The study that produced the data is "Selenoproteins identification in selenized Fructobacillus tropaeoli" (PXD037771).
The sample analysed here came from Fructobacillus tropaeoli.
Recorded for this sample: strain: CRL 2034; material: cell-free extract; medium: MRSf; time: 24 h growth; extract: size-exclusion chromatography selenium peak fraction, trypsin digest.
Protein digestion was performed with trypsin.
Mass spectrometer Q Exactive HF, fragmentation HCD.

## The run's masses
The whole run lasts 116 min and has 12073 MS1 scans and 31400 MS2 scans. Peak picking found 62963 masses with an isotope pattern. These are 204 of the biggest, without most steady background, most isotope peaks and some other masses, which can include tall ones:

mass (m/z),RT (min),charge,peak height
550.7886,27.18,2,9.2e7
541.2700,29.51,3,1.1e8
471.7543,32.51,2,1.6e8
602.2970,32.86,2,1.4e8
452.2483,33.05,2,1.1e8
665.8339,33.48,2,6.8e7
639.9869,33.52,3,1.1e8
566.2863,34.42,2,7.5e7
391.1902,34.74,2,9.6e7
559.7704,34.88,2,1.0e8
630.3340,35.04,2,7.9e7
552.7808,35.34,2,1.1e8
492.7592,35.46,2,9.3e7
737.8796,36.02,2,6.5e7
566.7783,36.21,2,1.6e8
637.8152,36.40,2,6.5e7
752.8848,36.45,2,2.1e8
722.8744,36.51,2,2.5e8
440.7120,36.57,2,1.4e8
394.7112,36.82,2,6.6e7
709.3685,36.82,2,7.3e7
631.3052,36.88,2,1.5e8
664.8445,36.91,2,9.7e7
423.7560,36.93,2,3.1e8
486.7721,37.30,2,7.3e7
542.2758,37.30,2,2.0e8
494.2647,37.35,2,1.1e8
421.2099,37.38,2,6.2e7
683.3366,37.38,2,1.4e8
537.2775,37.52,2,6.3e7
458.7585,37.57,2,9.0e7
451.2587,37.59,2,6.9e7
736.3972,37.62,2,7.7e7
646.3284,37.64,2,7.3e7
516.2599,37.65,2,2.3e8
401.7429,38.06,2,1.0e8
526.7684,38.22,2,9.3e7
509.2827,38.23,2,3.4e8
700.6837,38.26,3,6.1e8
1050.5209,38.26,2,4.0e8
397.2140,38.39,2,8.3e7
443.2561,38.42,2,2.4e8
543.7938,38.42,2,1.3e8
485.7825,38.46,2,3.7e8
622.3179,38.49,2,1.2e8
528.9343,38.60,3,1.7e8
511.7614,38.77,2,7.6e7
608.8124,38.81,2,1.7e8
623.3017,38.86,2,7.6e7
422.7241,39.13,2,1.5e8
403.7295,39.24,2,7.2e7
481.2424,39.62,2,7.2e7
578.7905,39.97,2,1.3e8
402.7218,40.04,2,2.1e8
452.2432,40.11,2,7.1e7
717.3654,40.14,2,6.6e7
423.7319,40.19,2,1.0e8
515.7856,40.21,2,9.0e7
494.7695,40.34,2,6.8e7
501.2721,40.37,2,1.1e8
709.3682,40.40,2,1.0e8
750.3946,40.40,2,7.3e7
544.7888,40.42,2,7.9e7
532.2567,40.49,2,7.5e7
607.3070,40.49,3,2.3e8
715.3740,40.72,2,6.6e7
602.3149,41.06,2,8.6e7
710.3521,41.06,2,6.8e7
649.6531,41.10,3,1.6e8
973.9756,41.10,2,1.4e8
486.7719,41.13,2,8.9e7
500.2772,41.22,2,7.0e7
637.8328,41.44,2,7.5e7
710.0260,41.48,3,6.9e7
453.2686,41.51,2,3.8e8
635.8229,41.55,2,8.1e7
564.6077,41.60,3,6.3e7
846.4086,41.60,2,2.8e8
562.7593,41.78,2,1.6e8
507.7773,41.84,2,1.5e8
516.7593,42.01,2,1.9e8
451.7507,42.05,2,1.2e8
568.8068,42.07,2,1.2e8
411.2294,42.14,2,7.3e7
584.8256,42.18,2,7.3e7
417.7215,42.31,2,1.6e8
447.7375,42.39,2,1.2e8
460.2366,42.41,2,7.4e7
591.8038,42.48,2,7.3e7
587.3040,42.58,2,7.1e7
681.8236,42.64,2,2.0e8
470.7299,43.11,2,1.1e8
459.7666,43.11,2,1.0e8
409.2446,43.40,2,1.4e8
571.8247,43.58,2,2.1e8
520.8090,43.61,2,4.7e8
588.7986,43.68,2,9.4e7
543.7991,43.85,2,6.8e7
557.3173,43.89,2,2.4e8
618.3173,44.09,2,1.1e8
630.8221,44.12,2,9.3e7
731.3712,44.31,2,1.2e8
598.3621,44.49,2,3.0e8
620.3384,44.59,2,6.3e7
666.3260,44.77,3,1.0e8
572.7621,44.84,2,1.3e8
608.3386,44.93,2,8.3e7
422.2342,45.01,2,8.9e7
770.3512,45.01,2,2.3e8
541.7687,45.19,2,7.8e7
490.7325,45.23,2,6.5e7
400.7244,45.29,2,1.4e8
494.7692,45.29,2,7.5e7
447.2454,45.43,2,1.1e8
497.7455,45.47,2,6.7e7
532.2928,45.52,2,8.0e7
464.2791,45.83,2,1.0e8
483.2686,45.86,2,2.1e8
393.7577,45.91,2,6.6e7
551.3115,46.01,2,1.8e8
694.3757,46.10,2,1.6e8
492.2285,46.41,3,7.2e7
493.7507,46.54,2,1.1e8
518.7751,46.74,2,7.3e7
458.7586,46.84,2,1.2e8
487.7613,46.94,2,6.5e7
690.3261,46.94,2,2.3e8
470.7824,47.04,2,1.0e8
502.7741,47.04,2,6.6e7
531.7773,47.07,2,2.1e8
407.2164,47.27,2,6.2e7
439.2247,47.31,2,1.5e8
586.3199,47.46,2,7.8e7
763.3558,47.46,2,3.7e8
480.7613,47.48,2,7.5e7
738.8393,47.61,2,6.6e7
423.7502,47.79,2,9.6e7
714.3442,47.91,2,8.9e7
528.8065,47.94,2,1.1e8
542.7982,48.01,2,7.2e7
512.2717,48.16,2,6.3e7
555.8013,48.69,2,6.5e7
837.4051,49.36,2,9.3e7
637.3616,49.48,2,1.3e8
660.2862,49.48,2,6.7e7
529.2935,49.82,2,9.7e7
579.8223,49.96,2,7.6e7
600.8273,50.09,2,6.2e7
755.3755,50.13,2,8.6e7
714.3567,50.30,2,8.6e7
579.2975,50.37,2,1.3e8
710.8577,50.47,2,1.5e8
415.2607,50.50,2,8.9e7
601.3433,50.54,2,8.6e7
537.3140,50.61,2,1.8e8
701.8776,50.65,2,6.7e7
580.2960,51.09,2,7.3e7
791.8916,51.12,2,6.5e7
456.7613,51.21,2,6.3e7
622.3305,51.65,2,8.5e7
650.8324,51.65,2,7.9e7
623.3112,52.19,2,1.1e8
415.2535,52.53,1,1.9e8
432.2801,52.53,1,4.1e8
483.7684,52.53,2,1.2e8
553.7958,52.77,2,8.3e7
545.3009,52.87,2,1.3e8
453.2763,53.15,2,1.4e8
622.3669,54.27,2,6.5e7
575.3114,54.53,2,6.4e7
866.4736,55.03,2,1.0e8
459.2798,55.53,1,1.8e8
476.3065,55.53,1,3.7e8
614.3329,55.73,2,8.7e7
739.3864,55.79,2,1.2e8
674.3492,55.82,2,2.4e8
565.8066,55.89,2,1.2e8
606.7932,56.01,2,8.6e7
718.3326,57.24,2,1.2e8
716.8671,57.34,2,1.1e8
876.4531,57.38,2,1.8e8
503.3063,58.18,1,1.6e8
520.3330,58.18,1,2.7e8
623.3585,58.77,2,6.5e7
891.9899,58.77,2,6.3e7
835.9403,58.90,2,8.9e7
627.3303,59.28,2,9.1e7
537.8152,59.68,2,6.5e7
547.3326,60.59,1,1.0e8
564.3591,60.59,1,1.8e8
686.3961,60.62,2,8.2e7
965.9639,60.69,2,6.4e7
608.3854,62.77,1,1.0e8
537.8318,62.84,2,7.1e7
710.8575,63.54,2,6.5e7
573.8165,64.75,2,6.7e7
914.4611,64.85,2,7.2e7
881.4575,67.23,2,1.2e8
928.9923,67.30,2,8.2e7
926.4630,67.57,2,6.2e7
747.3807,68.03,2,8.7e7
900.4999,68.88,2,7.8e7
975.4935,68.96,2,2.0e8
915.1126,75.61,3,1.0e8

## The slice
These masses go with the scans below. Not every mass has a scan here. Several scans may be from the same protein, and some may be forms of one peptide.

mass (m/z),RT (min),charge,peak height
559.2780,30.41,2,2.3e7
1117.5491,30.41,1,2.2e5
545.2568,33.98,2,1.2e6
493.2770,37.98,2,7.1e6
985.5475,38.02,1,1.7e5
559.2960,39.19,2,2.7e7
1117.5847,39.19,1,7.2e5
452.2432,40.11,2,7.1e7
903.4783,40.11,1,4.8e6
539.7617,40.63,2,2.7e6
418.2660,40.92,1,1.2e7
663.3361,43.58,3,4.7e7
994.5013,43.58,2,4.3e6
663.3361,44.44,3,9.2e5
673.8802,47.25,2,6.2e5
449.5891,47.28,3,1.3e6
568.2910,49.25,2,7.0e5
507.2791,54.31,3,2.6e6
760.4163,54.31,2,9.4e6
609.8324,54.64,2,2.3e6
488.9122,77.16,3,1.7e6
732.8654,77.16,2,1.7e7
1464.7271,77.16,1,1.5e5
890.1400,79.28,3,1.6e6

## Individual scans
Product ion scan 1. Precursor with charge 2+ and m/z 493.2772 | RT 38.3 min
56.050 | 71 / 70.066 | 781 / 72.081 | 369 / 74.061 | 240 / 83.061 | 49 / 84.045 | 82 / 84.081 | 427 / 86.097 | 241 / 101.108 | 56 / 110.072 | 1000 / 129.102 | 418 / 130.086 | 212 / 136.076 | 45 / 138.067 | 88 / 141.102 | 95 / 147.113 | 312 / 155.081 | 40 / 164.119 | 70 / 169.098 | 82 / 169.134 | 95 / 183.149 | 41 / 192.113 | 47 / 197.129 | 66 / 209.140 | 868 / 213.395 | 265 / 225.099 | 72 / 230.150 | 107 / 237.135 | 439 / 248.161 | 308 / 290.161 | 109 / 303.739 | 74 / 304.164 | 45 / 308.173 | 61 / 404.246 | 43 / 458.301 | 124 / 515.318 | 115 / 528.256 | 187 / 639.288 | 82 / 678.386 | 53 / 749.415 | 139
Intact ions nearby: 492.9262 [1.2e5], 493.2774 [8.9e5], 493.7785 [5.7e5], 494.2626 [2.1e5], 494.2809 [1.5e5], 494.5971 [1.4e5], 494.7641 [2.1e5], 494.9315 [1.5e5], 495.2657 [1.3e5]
Peptide call: HVAYGPLTK
Confidence in the match: 99%
Other possibilities: none found
From: ATP synthase subunit b (atpF, A0A3F3H4D5)
Fragment assignments: 147.113 is y1 | 248.161 is y2 | 458.301 is y4 | 515.318 is y5 | 678.386 is y6 | 749.415 is y7 | 237.135 is b2 | 308.173 is b3 | 528.256 is b5 | 129.102 is y1-H2O | 130.086 is y1-NH3 | 230.150 is y2-H2O | 290.161 is b3-H2O | 209.140 is a2 | 155.081 is internal-GP | 70.066 is immonium P | 72.081 is immonium V | 74.061 is immonium T | 84.081 is immonium K-NH3 | 86.097 is immonium L/I | 101.108 is immonium K | 110.072 is immonium H | 136.076 is immonium Y

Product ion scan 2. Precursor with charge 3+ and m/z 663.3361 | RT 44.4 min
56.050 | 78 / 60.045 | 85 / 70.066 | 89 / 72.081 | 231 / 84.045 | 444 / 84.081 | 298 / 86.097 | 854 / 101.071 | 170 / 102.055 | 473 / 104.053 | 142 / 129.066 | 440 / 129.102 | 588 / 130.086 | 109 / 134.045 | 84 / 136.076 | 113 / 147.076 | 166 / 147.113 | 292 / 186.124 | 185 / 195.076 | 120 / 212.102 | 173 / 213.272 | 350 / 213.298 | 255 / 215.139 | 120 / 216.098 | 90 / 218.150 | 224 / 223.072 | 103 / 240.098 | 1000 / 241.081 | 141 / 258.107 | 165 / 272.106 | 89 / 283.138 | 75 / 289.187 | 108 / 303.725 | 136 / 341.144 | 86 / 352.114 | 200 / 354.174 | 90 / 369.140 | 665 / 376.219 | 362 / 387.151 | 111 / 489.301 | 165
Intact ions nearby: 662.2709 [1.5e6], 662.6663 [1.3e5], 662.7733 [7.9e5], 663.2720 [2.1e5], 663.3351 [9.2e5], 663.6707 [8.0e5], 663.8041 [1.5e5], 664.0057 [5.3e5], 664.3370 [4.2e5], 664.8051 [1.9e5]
Peptide call: EQELADGKDQASQVISAAK
Confidence in the match: 90%
Other possibilities: none found
From: ATP synthase subunit b (atpF, A0A3F3H4D5)
Fragment assignments: 147.113 is y1 | 218.150 is y2 | 289.187 is y3 | 376.219 is y4 | 489.301 is y5 | 258.107 is b2 | 387.151 is b3 | 129.102 is y1-H2O | 130.086 is y1-NH3 | 240.098 is b2-H2O | 241.081 is b2-NH3 | 369.140 is b3-H2O | 102.055 is a1 | 186.124 is internal-GK | 216.098 is internal-SQ | 60.045 is immonium S | 72.081 is immonium V | 84.045 is immonium E-H2O | 84.081 is immonium K-NH3 | 86.097 is immonium L/I | 101.071 is immonium Q

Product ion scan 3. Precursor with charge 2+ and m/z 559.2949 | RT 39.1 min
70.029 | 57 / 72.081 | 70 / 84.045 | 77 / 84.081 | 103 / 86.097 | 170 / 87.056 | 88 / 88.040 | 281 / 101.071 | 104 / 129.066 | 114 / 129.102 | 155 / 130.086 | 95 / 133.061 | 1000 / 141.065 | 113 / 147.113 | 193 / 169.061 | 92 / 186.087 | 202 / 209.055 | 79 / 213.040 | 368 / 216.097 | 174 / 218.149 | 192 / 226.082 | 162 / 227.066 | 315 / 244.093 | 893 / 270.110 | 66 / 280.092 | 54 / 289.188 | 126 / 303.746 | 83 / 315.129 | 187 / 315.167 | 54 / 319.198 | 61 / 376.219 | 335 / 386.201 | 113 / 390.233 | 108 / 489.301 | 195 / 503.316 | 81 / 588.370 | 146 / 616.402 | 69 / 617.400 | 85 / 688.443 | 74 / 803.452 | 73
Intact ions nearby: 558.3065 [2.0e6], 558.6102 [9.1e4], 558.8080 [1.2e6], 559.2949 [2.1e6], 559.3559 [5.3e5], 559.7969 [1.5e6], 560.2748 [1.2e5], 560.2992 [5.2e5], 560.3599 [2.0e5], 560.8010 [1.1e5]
Compared with scan 2, the neutral mass is about 870.41 Da lighter. Shared peaks include that scan's y1, y2, y3, y4 and y5.
Peptide call: DQASQVISAAK
Confidence in the match: 99%
Other possibilities: none found
From: ATP synthase subunit b (atpF, A0A3F3H4D5)
Fragment assignments: 147.113 is y1 | 218.149 is y2 | 289.188 is y3 | 376.219 is y4 | 489.301 is y5 | 588.370 is y6 | 244.093 is b2 | 315.129 is b3 | 129.102 is y1-H2O | 130.086 is y1-NH3 | 226.082 is b2-H2O | 227.066 is b2-NH3 | 88.040 is a1 | 216.097 is a2 | 315.167 is internal-SQV | 386.201 is internal-ASQV | 72.081 is immonium V | 84.045 is immonium Q-NH3 | 84.081 is immonium K-NH3 | 86.097 is immonium L/I | 101.071 is immonium Q

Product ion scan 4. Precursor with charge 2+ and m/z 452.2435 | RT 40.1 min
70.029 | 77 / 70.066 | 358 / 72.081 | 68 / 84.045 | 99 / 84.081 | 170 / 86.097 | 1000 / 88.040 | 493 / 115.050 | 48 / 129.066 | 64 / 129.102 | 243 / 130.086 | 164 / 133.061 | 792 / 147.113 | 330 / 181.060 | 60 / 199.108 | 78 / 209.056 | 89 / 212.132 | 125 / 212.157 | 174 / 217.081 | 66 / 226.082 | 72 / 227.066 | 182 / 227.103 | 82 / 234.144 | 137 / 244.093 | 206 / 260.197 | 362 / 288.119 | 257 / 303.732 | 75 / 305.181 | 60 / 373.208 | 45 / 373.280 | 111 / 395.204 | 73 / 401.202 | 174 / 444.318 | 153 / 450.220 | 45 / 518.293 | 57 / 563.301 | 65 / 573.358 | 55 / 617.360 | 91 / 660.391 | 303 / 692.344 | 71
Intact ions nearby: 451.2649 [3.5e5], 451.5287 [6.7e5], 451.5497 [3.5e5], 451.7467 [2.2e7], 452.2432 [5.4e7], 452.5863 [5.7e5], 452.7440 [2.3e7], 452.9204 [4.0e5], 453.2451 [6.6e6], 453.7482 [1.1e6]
Peptide call: DQSEALLK
Confidence in the match: 99%
Other possibilities: none found
From: ATP synthase subunit b (atpF, A0A3F3H4D5)
Fragment assignments: 147.113 is y1 | 260.197 is y2 | 373.280 is y3 | 444.318 is y4 | 573.358 is y5 | 660.391 is y6 | 244.093 is b2 | 129.102 is y1-H2O | 130.086 is y1-NH3 | 226.082 is b2-H2O | 227.066 is b2-NH3 | 88.040 is a1 | 217.081 is internal-SE | 288.119 is internal-SEA | 401.202 is internal-SEAL | 84.045 is immonium E-H2O | 84.081 is immonium K-NH3 | 86.097 is immonium L/I

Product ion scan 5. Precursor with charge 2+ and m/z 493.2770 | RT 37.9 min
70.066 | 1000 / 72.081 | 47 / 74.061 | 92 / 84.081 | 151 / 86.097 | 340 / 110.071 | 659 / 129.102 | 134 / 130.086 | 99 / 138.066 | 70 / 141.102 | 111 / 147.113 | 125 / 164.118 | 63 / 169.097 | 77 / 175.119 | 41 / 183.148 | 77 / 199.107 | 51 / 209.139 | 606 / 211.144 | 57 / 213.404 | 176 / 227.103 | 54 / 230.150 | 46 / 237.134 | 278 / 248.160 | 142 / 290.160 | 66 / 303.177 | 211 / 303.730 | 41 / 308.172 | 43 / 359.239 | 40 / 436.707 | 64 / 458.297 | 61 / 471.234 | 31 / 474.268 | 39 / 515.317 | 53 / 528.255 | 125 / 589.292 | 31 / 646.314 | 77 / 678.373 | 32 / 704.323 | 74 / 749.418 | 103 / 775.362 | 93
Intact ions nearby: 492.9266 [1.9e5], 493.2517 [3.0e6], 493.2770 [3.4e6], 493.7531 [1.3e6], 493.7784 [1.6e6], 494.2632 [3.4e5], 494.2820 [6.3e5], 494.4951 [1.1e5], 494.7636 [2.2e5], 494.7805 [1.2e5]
Same precursor as scan 1 and at about the same time. Recurring here: that scan's b2, b3, b5, y1, y2, y4, y5 and y7.
Peptide call: HVAYGPLTK
Confidence in the match: 99%
Other possibilities: none found
From: ATP synthase subunit b (atpF, A0A3F3H4D5)
Fragment assignments: 147.113 is y1 | 248.160 is y2 | 458.297 is y4 | 515.317 is y5 | 749.418 is y7 | 237.134 is b2 | 308.172 is b3 | 471.234 is b4 | 528.255 is b5 | 129.102 is y1-H2O | 130.086 is y1-NH3 | 230.150 is y2-H2O | 290.160 is b3-H2O | 209.139 is a2 | 183.148 is internal-PL-CO | 211.144 is internal-PL | 70.066 is immonium P | 72.081 is immonium V | 74.061 is immonium T | 84.081 is immonium K-NH3 | 86.097 is immonium L/I | 110.071 is immonium H

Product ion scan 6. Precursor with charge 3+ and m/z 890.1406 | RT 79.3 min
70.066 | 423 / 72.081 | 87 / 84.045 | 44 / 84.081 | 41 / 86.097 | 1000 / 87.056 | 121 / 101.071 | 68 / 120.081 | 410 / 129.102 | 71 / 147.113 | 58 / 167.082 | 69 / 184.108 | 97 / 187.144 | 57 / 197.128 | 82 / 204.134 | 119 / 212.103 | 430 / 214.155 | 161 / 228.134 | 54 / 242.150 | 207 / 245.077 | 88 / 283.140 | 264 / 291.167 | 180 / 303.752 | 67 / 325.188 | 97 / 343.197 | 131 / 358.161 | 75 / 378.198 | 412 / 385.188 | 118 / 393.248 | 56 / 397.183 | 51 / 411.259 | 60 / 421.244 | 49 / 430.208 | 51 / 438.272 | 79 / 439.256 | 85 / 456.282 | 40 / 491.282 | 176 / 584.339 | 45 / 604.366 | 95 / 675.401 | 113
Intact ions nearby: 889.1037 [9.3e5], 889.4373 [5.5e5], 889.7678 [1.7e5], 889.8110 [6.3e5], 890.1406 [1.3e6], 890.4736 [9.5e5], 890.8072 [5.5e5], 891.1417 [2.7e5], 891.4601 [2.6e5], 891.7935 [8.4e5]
Peptide call: unassigned

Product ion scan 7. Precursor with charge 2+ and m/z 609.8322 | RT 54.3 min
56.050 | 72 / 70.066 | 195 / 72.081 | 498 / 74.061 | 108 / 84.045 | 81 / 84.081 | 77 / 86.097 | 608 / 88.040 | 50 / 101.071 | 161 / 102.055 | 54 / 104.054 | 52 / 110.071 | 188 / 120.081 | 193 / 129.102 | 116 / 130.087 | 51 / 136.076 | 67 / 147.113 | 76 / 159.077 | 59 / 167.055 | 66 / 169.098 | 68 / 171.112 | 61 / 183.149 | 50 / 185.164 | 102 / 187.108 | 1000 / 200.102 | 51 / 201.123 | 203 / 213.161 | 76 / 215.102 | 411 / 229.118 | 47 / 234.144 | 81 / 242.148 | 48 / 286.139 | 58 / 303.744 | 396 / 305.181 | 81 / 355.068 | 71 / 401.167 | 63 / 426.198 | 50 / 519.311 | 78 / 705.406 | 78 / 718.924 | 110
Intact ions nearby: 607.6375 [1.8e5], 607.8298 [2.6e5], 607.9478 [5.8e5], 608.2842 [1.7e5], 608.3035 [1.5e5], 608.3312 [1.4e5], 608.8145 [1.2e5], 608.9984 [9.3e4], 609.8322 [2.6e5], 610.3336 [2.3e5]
Peptide call: DVADLSVTIASK
Confidence in the match: 99%
Other possibilities: none found
From: ATP synthase subunit b (atpF, A0A3F3H4D5)
Fragment assignments: 147.113 is y1 | 234.144 is y2 | 305.181 is y3 | 519.311 is y5 | 705.406 is y7 | 215.102 is b2 | 286.139 is b3 | 401.167 is b4 | 129.102 is y1-H2O | 130.087 is y1-NH3 | 88.040 is a1 | 187.108 is a2 | 159.077 is internal-AS | 171.112 is internal-VA | 201.123 is internal-LS | 229.118 is internal-DL | 72.081 is immonium V | 74.061 is immonium T | 84.081 is immonium K-NH3 | 86.097 is immonium L/I

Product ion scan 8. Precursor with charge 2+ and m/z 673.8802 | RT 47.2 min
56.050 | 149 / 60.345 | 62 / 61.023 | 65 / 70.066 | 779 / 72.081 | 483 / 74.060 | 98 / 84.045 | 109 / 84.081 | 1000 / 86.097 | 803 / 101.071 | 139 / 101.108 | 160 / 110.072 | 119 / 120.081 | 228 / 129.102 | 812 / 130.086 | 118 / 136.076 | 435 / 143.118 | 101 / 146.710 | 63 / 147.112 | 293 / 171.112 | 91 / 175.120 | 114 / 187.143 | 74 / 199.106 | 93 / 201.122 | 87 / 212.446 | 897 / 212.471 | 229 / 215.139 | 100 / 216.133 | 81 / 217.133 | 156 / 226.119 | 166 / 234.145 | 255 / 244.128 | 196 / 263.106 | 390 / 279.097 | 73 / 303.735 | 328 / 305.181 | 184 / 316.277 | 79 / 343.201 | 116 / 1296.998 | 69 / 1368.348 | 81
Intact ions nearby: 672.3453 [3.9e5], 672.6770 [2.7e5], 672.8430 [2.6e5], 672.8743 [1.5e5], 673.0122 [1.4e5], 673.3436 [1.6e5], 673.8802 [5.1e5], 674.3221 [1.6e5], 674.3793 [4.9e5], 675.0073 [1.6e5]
Relative to scan 7, this peptide measures about 128.10 Da heavier. Shared peaks include that scan's y1, y2 and y3. Shifted by that mass: that scan's b2 to 343.201 (b3 here).
Peptide call: KDVADLSVTIASK
Confidence in the match: 90%
Other possibilities: none found
From: ATP synthase subunit b (atpF, A0A3F3H4D5)
Fragment assignments: 147.112 is y1 | 234.145 is y2 | 305.181 is y3 | 244.128 is b2 | 343.201 is b3 | 129.102 is y1-H2O | 130.086 is y1-NH3 | 226.119 is b2-H2O | 101.108 is a1 | 216.133 is a2 | 72.081 is immonium V | 74.060 is immonium T | 84.081 is immonium K-NH3 | 86.097 is immonium L/I

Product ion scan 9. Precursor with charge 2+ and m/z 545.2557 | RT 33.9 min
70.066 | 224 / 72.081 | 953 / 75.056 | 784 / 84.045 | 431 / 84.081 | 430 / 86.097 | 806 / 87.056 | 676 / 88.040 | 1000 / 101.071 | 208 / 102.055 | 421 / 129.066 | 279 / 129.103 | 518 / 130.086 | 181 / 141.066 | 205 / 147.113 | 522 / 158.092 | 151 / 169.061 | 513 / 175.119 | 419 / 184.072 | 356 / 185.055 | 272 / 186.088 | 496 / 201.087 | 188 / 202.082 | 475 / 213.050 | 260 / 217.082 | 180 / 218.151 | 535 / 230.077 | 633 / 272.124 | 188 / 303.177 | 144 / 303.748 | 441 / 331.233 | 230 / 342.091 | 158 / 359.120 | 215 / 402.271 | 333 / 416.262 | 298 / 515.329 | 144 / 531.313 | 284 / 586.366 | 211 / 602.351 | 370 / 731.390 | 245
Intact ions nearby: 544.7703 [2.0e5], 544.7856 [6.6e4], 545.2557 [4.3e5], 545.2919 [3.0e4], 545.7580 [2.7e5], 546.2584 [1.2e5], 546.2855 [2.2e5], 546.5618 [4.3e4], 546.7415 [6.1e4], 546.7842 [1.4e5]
Peptide call: NDEEAEALAK
Confidence in the match: 99%
Other possibilities: none found
From: Energy-coupling factor transporter ATP-binding protein EcfA2 (FTRO_0050520, A0A3F3HFF8)
Fragment assignments: 147.113 is y1 | 218.151 is y2 | 331.233 is y3 | 402.271 is y4 | 531.313 is y5 | 602.351 is y6 | 731.390 is y7 | 230.077 is b2 | 359.120 is b3 | 129.103 is y1-H2O | 130.086 is y1-NH3 | 213.050 is b2-NH3 | 342.091 is b3-NH3 | 87.056 is a1 | 202.082 is a2 | 272.124 is internal-AEA | 84.045 is immonium E-H2O | 84.081 is immonium K-NH3 | 86.097 is immonium L/I | 88.040 is immonium D | 102.055 is immonium E

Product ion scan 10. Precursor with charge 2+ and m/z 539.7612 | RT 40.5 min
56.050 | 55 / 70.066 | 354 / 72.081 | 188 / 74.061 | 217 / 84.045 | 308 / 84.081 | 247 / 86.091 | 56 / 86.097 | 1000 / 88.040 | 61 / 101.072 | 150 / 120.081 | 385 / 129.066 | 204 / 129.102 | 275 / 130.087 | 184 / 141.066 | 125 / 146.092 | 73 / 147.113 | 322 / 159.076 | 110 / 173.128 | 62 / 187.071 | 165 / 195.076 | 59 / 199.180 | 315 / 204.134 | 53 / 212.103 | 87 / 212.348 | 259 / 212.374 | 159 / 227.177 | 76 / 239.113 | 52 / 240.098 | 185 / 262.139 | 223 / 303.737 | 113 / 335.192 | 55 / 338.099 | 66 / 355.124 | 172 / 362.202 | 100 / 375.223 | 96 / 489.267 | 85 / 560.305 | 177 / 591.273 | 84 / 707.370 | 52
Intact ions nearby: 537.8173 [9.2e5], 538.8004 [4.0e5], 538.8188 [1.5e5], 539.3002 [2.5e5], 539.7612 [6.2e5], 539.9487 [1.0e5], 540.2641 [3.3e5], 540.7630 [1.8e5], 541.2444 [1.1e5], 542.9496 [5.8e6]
Peptide call: QQDFANLDK
Confidence in the match: 99%
Other possibilities: none found
From: Putative tRNA (cytidine(34)-2'-O)-methyltransferase (FTRO_0021700, A0A3F3HDC2)
Fragment assignments: 147.113 is y1 | 262.139 is y2 | 375.223 is y3 | 489.267 is y4 | 560.305 is y5 | 707.370 is y6 | 129.102 is y1-H2O | 130.087 is y1-NH3 | 239.113 is b2-H2O | 240.098 is b2-NH3 | 355.124 is b3-NH3 | 101.072 is a1 | 84.045 is immonium Q-NH3 | 84.081 is immonium K-NH3 | 86.097 is immonium L/I | 88.040 is immonium D | 120.081 is immonium F

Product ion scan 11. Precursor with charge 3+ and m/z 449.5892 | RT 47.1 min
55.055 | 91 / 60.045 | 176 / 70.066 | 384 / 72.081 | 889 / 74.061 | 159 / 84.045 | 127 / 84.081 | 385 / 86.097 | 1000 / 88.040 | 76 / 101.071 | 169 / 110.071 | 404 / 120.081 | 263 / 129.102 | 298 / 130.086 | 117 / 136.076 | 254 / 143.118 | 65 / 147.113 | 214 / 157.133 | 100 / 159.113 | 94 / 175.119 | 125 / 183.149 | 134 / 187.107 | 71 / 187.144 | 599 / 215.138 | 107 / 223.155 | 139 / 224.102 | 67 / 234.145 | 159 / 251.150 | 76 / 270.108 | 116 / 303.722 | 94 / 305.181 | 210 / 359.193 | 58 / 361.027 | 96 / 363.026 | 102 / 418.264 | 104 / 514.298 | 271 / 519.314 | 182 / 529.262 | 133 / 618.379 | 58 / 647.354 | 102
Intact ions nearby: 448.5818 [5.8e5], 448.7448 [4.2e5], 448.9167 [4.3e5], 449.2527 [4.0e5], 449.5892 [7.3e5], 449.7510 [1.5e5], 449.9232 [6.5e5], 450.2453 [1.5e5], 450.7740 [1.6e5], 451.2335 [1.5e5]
Same neutral mass as scan 8, at another charge and at about the same time. Recurring here: scan 8's y1, y2 and y3.
Peptide call: KDVADLSVTIASK
Confidence in the match: 99%
Other possibilities: none found
From: ATP synthase subunit b (atpF, A0A3F3H4D5)
Fragment assignments: 147.113 is y1 | 74.061 is y1^2+ | 234.145 is y2 | 305.181 is y3 | 418.264 is y4 | 519.314 is y5 | 618.379 is y6 | 529.262 is b5 | 129.102 is y1-H2O | 130.086 is y1-NH3 | 60.045 is immonium S | 72.081 is immonium V | 84.081 is immonium K-NH3 | 86.097 is immonium L/I | 88.040 is immonium D

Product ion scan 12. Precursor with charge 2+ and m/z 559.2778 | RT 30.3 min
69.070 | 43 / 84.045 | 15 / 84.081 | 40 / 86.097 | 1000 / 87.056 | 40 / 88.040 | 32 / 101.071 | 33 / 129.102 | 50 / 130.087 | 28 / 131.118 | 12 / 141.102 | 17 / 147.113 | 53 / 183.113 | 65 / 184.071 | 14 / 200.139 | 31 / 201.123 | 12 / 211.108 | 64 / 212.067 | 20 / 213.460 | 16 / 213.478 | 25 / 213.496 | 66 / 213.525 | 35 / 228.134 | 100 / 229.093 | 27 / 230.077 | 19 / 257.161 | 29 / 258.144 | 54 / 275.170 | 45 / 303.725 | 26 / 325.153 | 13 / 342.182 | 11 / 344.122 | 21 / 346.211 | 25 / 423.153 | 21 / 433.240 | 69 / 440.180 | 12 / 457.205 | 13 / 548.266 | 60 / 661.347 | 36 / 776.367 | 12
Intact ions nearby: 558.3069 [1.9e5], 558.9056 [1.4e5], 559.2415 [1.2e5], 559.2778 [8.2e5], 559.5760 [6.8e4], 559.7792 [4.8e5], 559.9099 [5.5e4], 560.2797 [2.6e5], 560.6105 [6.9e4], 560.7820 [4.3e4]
Peptide call: INNDLDSAQK
Confidence in the match: 99%
Other possibilities: none found
From: ATP synthase subunit b (atpF, A0A3F3H4D5)
Fragment assignments: 147.113 is y1 | 275.170 is y2 | 346.211 is y3 | 433.240 is y4 | 548.266 is y5 | 661.347 is y6 | 776.367 is y7 | 228.134 is b2 | 342.182 is b3 | 457.205 is b4 | 129.102 is y1-H2O | 130.087 is y1-NH3 | 257.161 is y2-H2O | 258.144 is y2-NH3 | 211.108 is b2-NH3 | 325.153 is b3-NH3 | 440.180 is b4-NH3 | 200.139 is a2 | 229.093 is internal-NN | 230.077 is internal-ND | 344.122 is internal-NND | 84.045 is immonium Q-NH3 | 84.081 is immonium K-NH3 | 86.097 is immonium L/I | 87.056 is immonium N | 88.040 is immonium D | 101.071 is immonium Q

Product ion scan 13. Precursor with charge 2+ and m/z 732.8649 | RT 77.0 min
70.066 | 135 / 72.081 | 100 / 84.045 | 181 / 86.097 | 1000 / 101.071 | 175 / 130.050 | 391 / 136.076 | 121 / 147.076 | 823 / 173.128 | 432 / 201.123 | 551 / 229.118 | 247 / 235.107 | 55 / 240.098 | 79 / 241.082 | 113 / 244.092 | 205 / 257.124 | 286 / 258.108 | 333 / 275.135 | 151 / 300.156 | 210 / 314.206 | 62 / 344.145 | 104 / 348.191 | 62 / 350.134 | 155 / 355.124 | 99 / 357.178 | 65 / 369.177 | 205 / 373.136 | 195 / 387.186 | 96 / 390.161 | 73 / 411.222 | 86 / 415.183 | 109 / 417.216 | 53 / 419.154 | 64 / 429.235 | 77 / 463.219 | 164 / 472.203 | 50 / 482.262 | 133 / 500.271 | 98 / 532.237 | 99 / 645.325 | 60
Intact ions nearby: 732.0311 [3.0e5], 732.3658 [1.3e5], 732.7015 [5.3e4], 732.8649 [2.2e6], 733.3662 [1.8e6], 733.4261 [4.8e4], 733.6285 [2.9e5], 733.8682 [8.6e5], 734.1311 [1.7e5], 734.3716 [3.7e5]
Peptide call: SLIDAYLADLDQQ
Confidence in the match: 99%
Other possibilities: none found
From: ATP synthase subunit b (atpF, A0A3F3H4D5)
Fragment assignments: 147.076 is y1 | 275.135 is y2 | 390.161 is y3 | 201.123 is b2 | 314.206 is b3 | 429.235 is b4 | 500.271 is b5 | 130.050 is y1-NH3 | 257.124 is y2-H2O | 258.108 is y2-NH3 | 373.136 is y3-NH3 | 411.222 is b4-H2O | 482.262 is b5-H2O | 645.325 is b6-H2O | 173.128 is a2 | 229.118 is internal-ID | 235.107 is internal-AY | 244.092 is internal-DQ | 300.156 is internal-IDA | 344.145 is internal-DLD | 348.191 is internal-AYL | 350.134 is internal-DAY | 357.178 is internal-LDQ | 415.183 is internal-ADLD | 463.219 is internal-IDAY | 472.203 is internal-DLDQ | 84.045 is immonium Q-NH3 | 86.097 is immonium L/I | 101.071 is immonium Q | 136.076 is immonium Y

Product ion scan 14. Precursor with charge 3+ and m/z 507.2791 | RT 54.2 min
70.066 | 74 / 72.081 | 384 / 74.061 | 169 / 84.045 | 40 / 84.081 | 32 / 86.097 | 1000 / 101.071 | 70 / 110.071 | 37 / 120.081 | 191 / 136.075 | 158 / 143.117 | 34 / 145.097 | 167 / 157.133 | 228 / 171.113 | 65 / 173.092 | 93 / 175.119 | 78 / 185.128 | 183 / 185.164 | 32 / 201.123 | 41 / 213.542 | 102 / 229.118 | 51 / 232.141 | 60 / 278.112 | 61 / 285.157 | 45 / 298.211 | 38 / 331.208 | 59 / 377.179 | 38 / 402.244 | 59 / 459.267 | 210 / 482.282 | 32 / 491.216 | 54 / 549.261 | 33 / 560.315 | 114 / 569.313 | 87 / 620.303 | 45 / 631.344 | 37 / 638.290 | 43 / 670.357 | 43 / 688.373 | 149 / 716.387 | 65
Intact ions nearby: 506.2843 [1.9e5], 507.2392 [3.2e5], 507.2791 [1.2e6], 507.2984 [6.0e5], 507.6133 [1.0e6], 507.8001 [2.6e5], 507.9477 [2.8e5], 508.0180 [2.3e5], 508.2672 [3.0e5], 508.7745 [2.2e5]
Peptide call: TAYNVAVLGATGAVGR
Confidence in the match: 99%
Other possibilities: none found
From: Aspartate-semialdehyde dehydrogenase (asd, A0A3F3GXW5)
Fragment assignments: 175.119 is y1 | 232.141 is y2 | 331.208 is y3 | 402.244 is y4 | 459.267 is y5 | 560.315 is y6 | 631.344 is y7 | 688.373 is y8 | 173.092 is b2 | 549.261 is b5 | 620.303 is b6 | 670.357 is y8-H2O | 74.061 is a1 | 145.097 is a2 | 143.117 is internal-VA-CO | 171.113 is internal-VA | 278.112 is internal-YN | 285.157 is internal-NVA | 377.179 is internal-YNV | 72.081 is immonium V | 86.097 is immonium L/I | 136.075 is immonium Y

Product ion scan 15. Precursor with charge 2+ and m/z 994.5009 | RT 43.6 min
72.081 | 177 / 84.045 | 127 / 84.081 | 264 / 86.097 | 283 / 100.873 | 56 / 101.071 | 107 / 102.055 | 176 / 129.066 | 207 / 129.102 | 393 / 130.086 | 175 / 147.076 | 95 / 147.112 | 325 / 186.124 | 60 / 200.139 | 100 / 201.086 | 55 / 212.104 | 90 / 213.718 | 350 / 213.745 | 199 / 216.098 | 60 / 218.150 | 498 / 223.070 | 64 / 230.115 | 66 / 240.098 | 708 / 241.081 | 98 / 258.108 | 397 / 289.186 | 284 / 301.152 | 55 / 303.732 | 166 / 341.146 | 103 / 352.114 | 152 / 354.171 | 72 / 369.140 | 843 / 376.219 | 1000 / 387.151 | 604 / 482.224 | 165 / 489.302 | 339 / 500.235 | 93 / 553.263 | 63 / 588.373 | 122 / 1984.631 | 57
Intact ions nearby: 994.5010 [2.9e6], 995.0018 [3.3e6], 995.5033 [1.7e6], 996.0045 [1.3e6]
Same neutral mass as scan 2, at another charge. Recurring here: that scan's b2, b3, y1, y2, y3, y4 and y5.
Peptide call: EQELADGKDQASQVISAAK
Confidence in the match: 99%
Other possibilities: none found
From: ATP synthase subunit b (atpF, A0A3F3H4D5)
Fragment assignments: 147.112 is y1 | 218.150 is y2 | 289.186 is y3 | 376.219 is y4 | 489.302 is y5 | 588.373 is y6 | 258.108 is b2 | 387.151 is b3 | 500.235 is b4 | 129.102 is y1-H2O | 130.086 is y1-NH3 | 200.139 is y2-H2O | 240.098 is b2-H2O | 241.081 is b2-NH3 | 369.140 is b3-H2O | 482.224 is b4-H2O | 553.263 is b5-H2O | 102.055 is a1 | 230.115 is a2 | 186.124 is internal-GK | 216.098 is internal-SQ | 301.152 is internal-DGK | 72.081 is immonium V | 84.045 is immonium E-H2O | 84.081 is immonium K-NH3 | 86.097 is immonium L/I | 101.071 is immonium Q

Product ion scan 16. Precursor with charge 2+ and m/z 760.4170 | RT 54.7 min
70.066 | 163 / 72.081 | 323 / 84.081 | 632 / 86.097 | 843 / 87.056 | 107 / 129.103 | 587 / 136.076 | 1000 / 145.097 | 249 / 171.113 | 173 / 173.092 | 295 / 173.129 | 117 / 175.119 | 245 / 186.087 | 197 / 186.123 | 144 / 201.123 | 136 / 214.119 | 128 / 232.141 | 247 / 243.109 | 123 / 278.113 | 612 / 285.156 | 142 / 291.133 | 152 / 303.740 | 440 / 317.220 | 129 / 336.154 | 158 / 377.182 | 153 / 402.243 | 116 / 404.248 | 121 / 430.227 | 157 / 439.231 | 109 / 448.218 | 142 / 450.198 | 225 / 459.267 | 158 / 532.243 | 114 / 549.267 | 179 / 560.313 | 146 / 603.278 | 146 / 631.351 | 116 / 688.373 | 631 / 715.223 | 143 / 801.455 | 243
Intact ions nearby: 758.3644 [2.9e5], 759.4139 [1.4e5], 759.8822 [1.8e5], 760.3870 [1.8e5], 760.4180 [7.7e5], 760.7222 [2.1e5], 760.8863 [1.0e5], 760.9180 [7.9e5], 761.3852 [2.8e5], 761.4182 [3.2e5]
The same neutral mass as scan 14, at another charge and at about the same time. Recurring here: that scan's b5, y1, y2, y4, y5, y6, y7 and y8.
Peptide call: TAYNVAVLGATGAVGR
Confidence in the match: 99%
Other possibilities: none found
From: Aspartate-semialdehyde dehydrogenase (asd, A0A3F3GXW5)
Fragment assignments: 175.119 is y1 | 232.141 is y2 | 402.243 is y4 | 459.267 is y5 | 560.313 is y6 | 631.351 is y7 | 688.373 is y8 | 801.455 is y9 | 173.092 is b2 | 336.154 is b3 | 450.198 is b4 | 549.267 is b5 | 532.243 is b5-NH3 | 603.278 is b6-NH3 | 145.097 is a2 | 171.113 is internal-VA | 186.123 is internal-NV-CO | 214.119 is internal-NV | 278.113 is internal-YN | 285.156 is internal-NVA | 377.182 is internal-YNV | 448.218 is internal-AYNV | 72.081 is immonium V | 86.097 is immonium L/I | 87.056 is immonium N | 136.076 is immonium Y

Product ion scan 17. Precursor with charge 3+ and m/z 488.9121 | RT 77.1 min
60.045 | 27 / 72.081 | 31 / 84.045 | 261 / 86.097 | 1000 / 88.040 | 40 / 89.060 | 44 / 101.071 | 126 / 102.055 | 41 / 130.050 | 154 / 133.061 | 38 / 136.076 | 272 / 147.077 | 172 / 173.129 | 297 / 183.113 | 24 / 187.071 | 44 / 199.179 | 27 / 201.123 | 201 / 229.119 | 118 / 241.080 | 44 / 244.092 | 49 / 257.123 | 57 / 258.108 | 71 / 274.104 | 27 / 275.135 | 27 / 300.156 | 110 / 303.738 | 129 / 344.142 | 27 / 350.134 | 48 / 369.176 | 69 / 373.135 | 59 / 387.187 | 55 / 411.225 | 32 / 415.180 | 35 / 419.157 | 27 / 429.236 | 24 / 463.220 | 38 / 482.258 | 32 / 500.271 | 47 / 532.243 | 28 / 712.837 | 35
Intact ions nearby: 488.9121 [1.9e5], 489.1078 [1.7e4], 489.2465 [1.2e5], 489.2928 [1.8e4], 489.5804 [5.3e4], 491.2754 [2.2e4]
Same neutral mass as scan 13, in a different charge state and at about the same time. Recurring here: scan 13's b2, b4, b5, y1 and y2.
Peptide call: SLIDAYLADLDQQ
Confidence in the match: 90%
Other possibilities: none found
From: ATP synthase subunit b (atpF, A0A3F3H4D5)
Fragment assignments: 147.077 is y1 | 275.135 is y2 | 201.123 is b2 | 429.236 is b4 | 500.271 is b5 | 130.050 is y1-NH3 | 257.123 is y2-H2O | 258.108 is y2-NH3 | 373.135 is y3-NH3 | 183.113 is b2-H2O | 411.225 is b4-H2O | 482.258 is b5-H2O | 60.045 is a1 | 173.129 is a2 | 187.071 is internal-DA | 229.119 is internal-ID | 244.092 is internal-DQ | 300.156 is internal-IDA | 344.142 is internal-DLD | 350.134 is internal-DAY | 415.180 is internal-ADLD | 463.220 is internal-IDAY | 84.045 is immonium Q-NH3 | 86.097 is immonium L/I | 88.040 is immonium D | 101.071 is immonium Q | 136.076 is immonium Y

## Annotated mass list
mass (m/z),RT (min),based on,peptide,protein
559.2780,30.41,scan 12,INNDLDSAQK,atpF
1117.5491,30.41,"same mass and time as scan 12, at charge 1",INNDLDSAQK,atpF
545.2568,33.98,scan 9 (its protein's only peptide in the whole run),NDEEAEALAK,Energy-coupling factor transporter ATP-binding protein EcfA2 (A0A3F3HFF8) (rests on one peptide)
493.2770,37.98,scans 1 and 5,HVAYGPLTK,atpF
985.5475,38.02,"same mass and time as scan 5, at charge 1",HVAYGPLTK,atpF
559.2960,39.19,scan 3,DQASQVISAAK,atpF
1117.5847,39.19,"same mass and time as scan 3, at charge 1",DQASQVISAAK,atpF
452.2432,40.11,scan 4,DQSEALLK,atpF
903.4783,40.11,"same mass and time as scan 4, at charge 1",DQSEALLK,atpF
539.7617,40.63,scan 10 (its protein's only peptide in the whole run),QQDFANLDK,Putative tRNA (cytidine(34)-2'-O)-methyltransferase (A0A3F3HDC2) (rests on one peptide)
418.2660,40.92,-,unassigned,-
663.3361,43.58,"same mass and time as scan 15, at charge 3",EQELADGKDQASQVISAAK,atpF
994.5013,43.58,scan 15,EQELADGKDQASQVISAAK,atpF
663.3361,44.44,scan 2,EQELADGKDQASQVISAAK,atpF
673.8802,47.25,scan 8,KDVADLSVTIASK,atpF
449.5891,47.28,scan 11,KDVADLSVTIASK,atpF
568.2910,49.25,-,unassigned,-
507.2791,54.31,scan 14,TAYNVAVLGATGAVGR,asd
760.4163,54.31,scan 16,TAYNVAVLGATGAVGR,asd
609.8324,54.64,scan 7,DVADLSVTIASK,atpF
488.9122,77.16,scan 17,SLIDAYLADLDQQ,atpF
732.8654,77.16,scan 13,SLIDAYLADLDQQ,atpF
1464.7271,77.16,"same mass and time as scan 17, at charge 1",SLIDAYLADLDQQ,atpF
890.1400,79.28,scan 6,unassigned,-

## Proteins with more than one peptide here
- Scans 1, 2, 3, 4, 5, 7, 8, 11, 12, 13, 15 and 17: 8 peptides of ATP synthase subunit b (atpF, A0A3F3H4D5). These scans cover residues 33-41, 50-59, 72-90, 95-102, 132-144 and 157-169 of its 169 residues.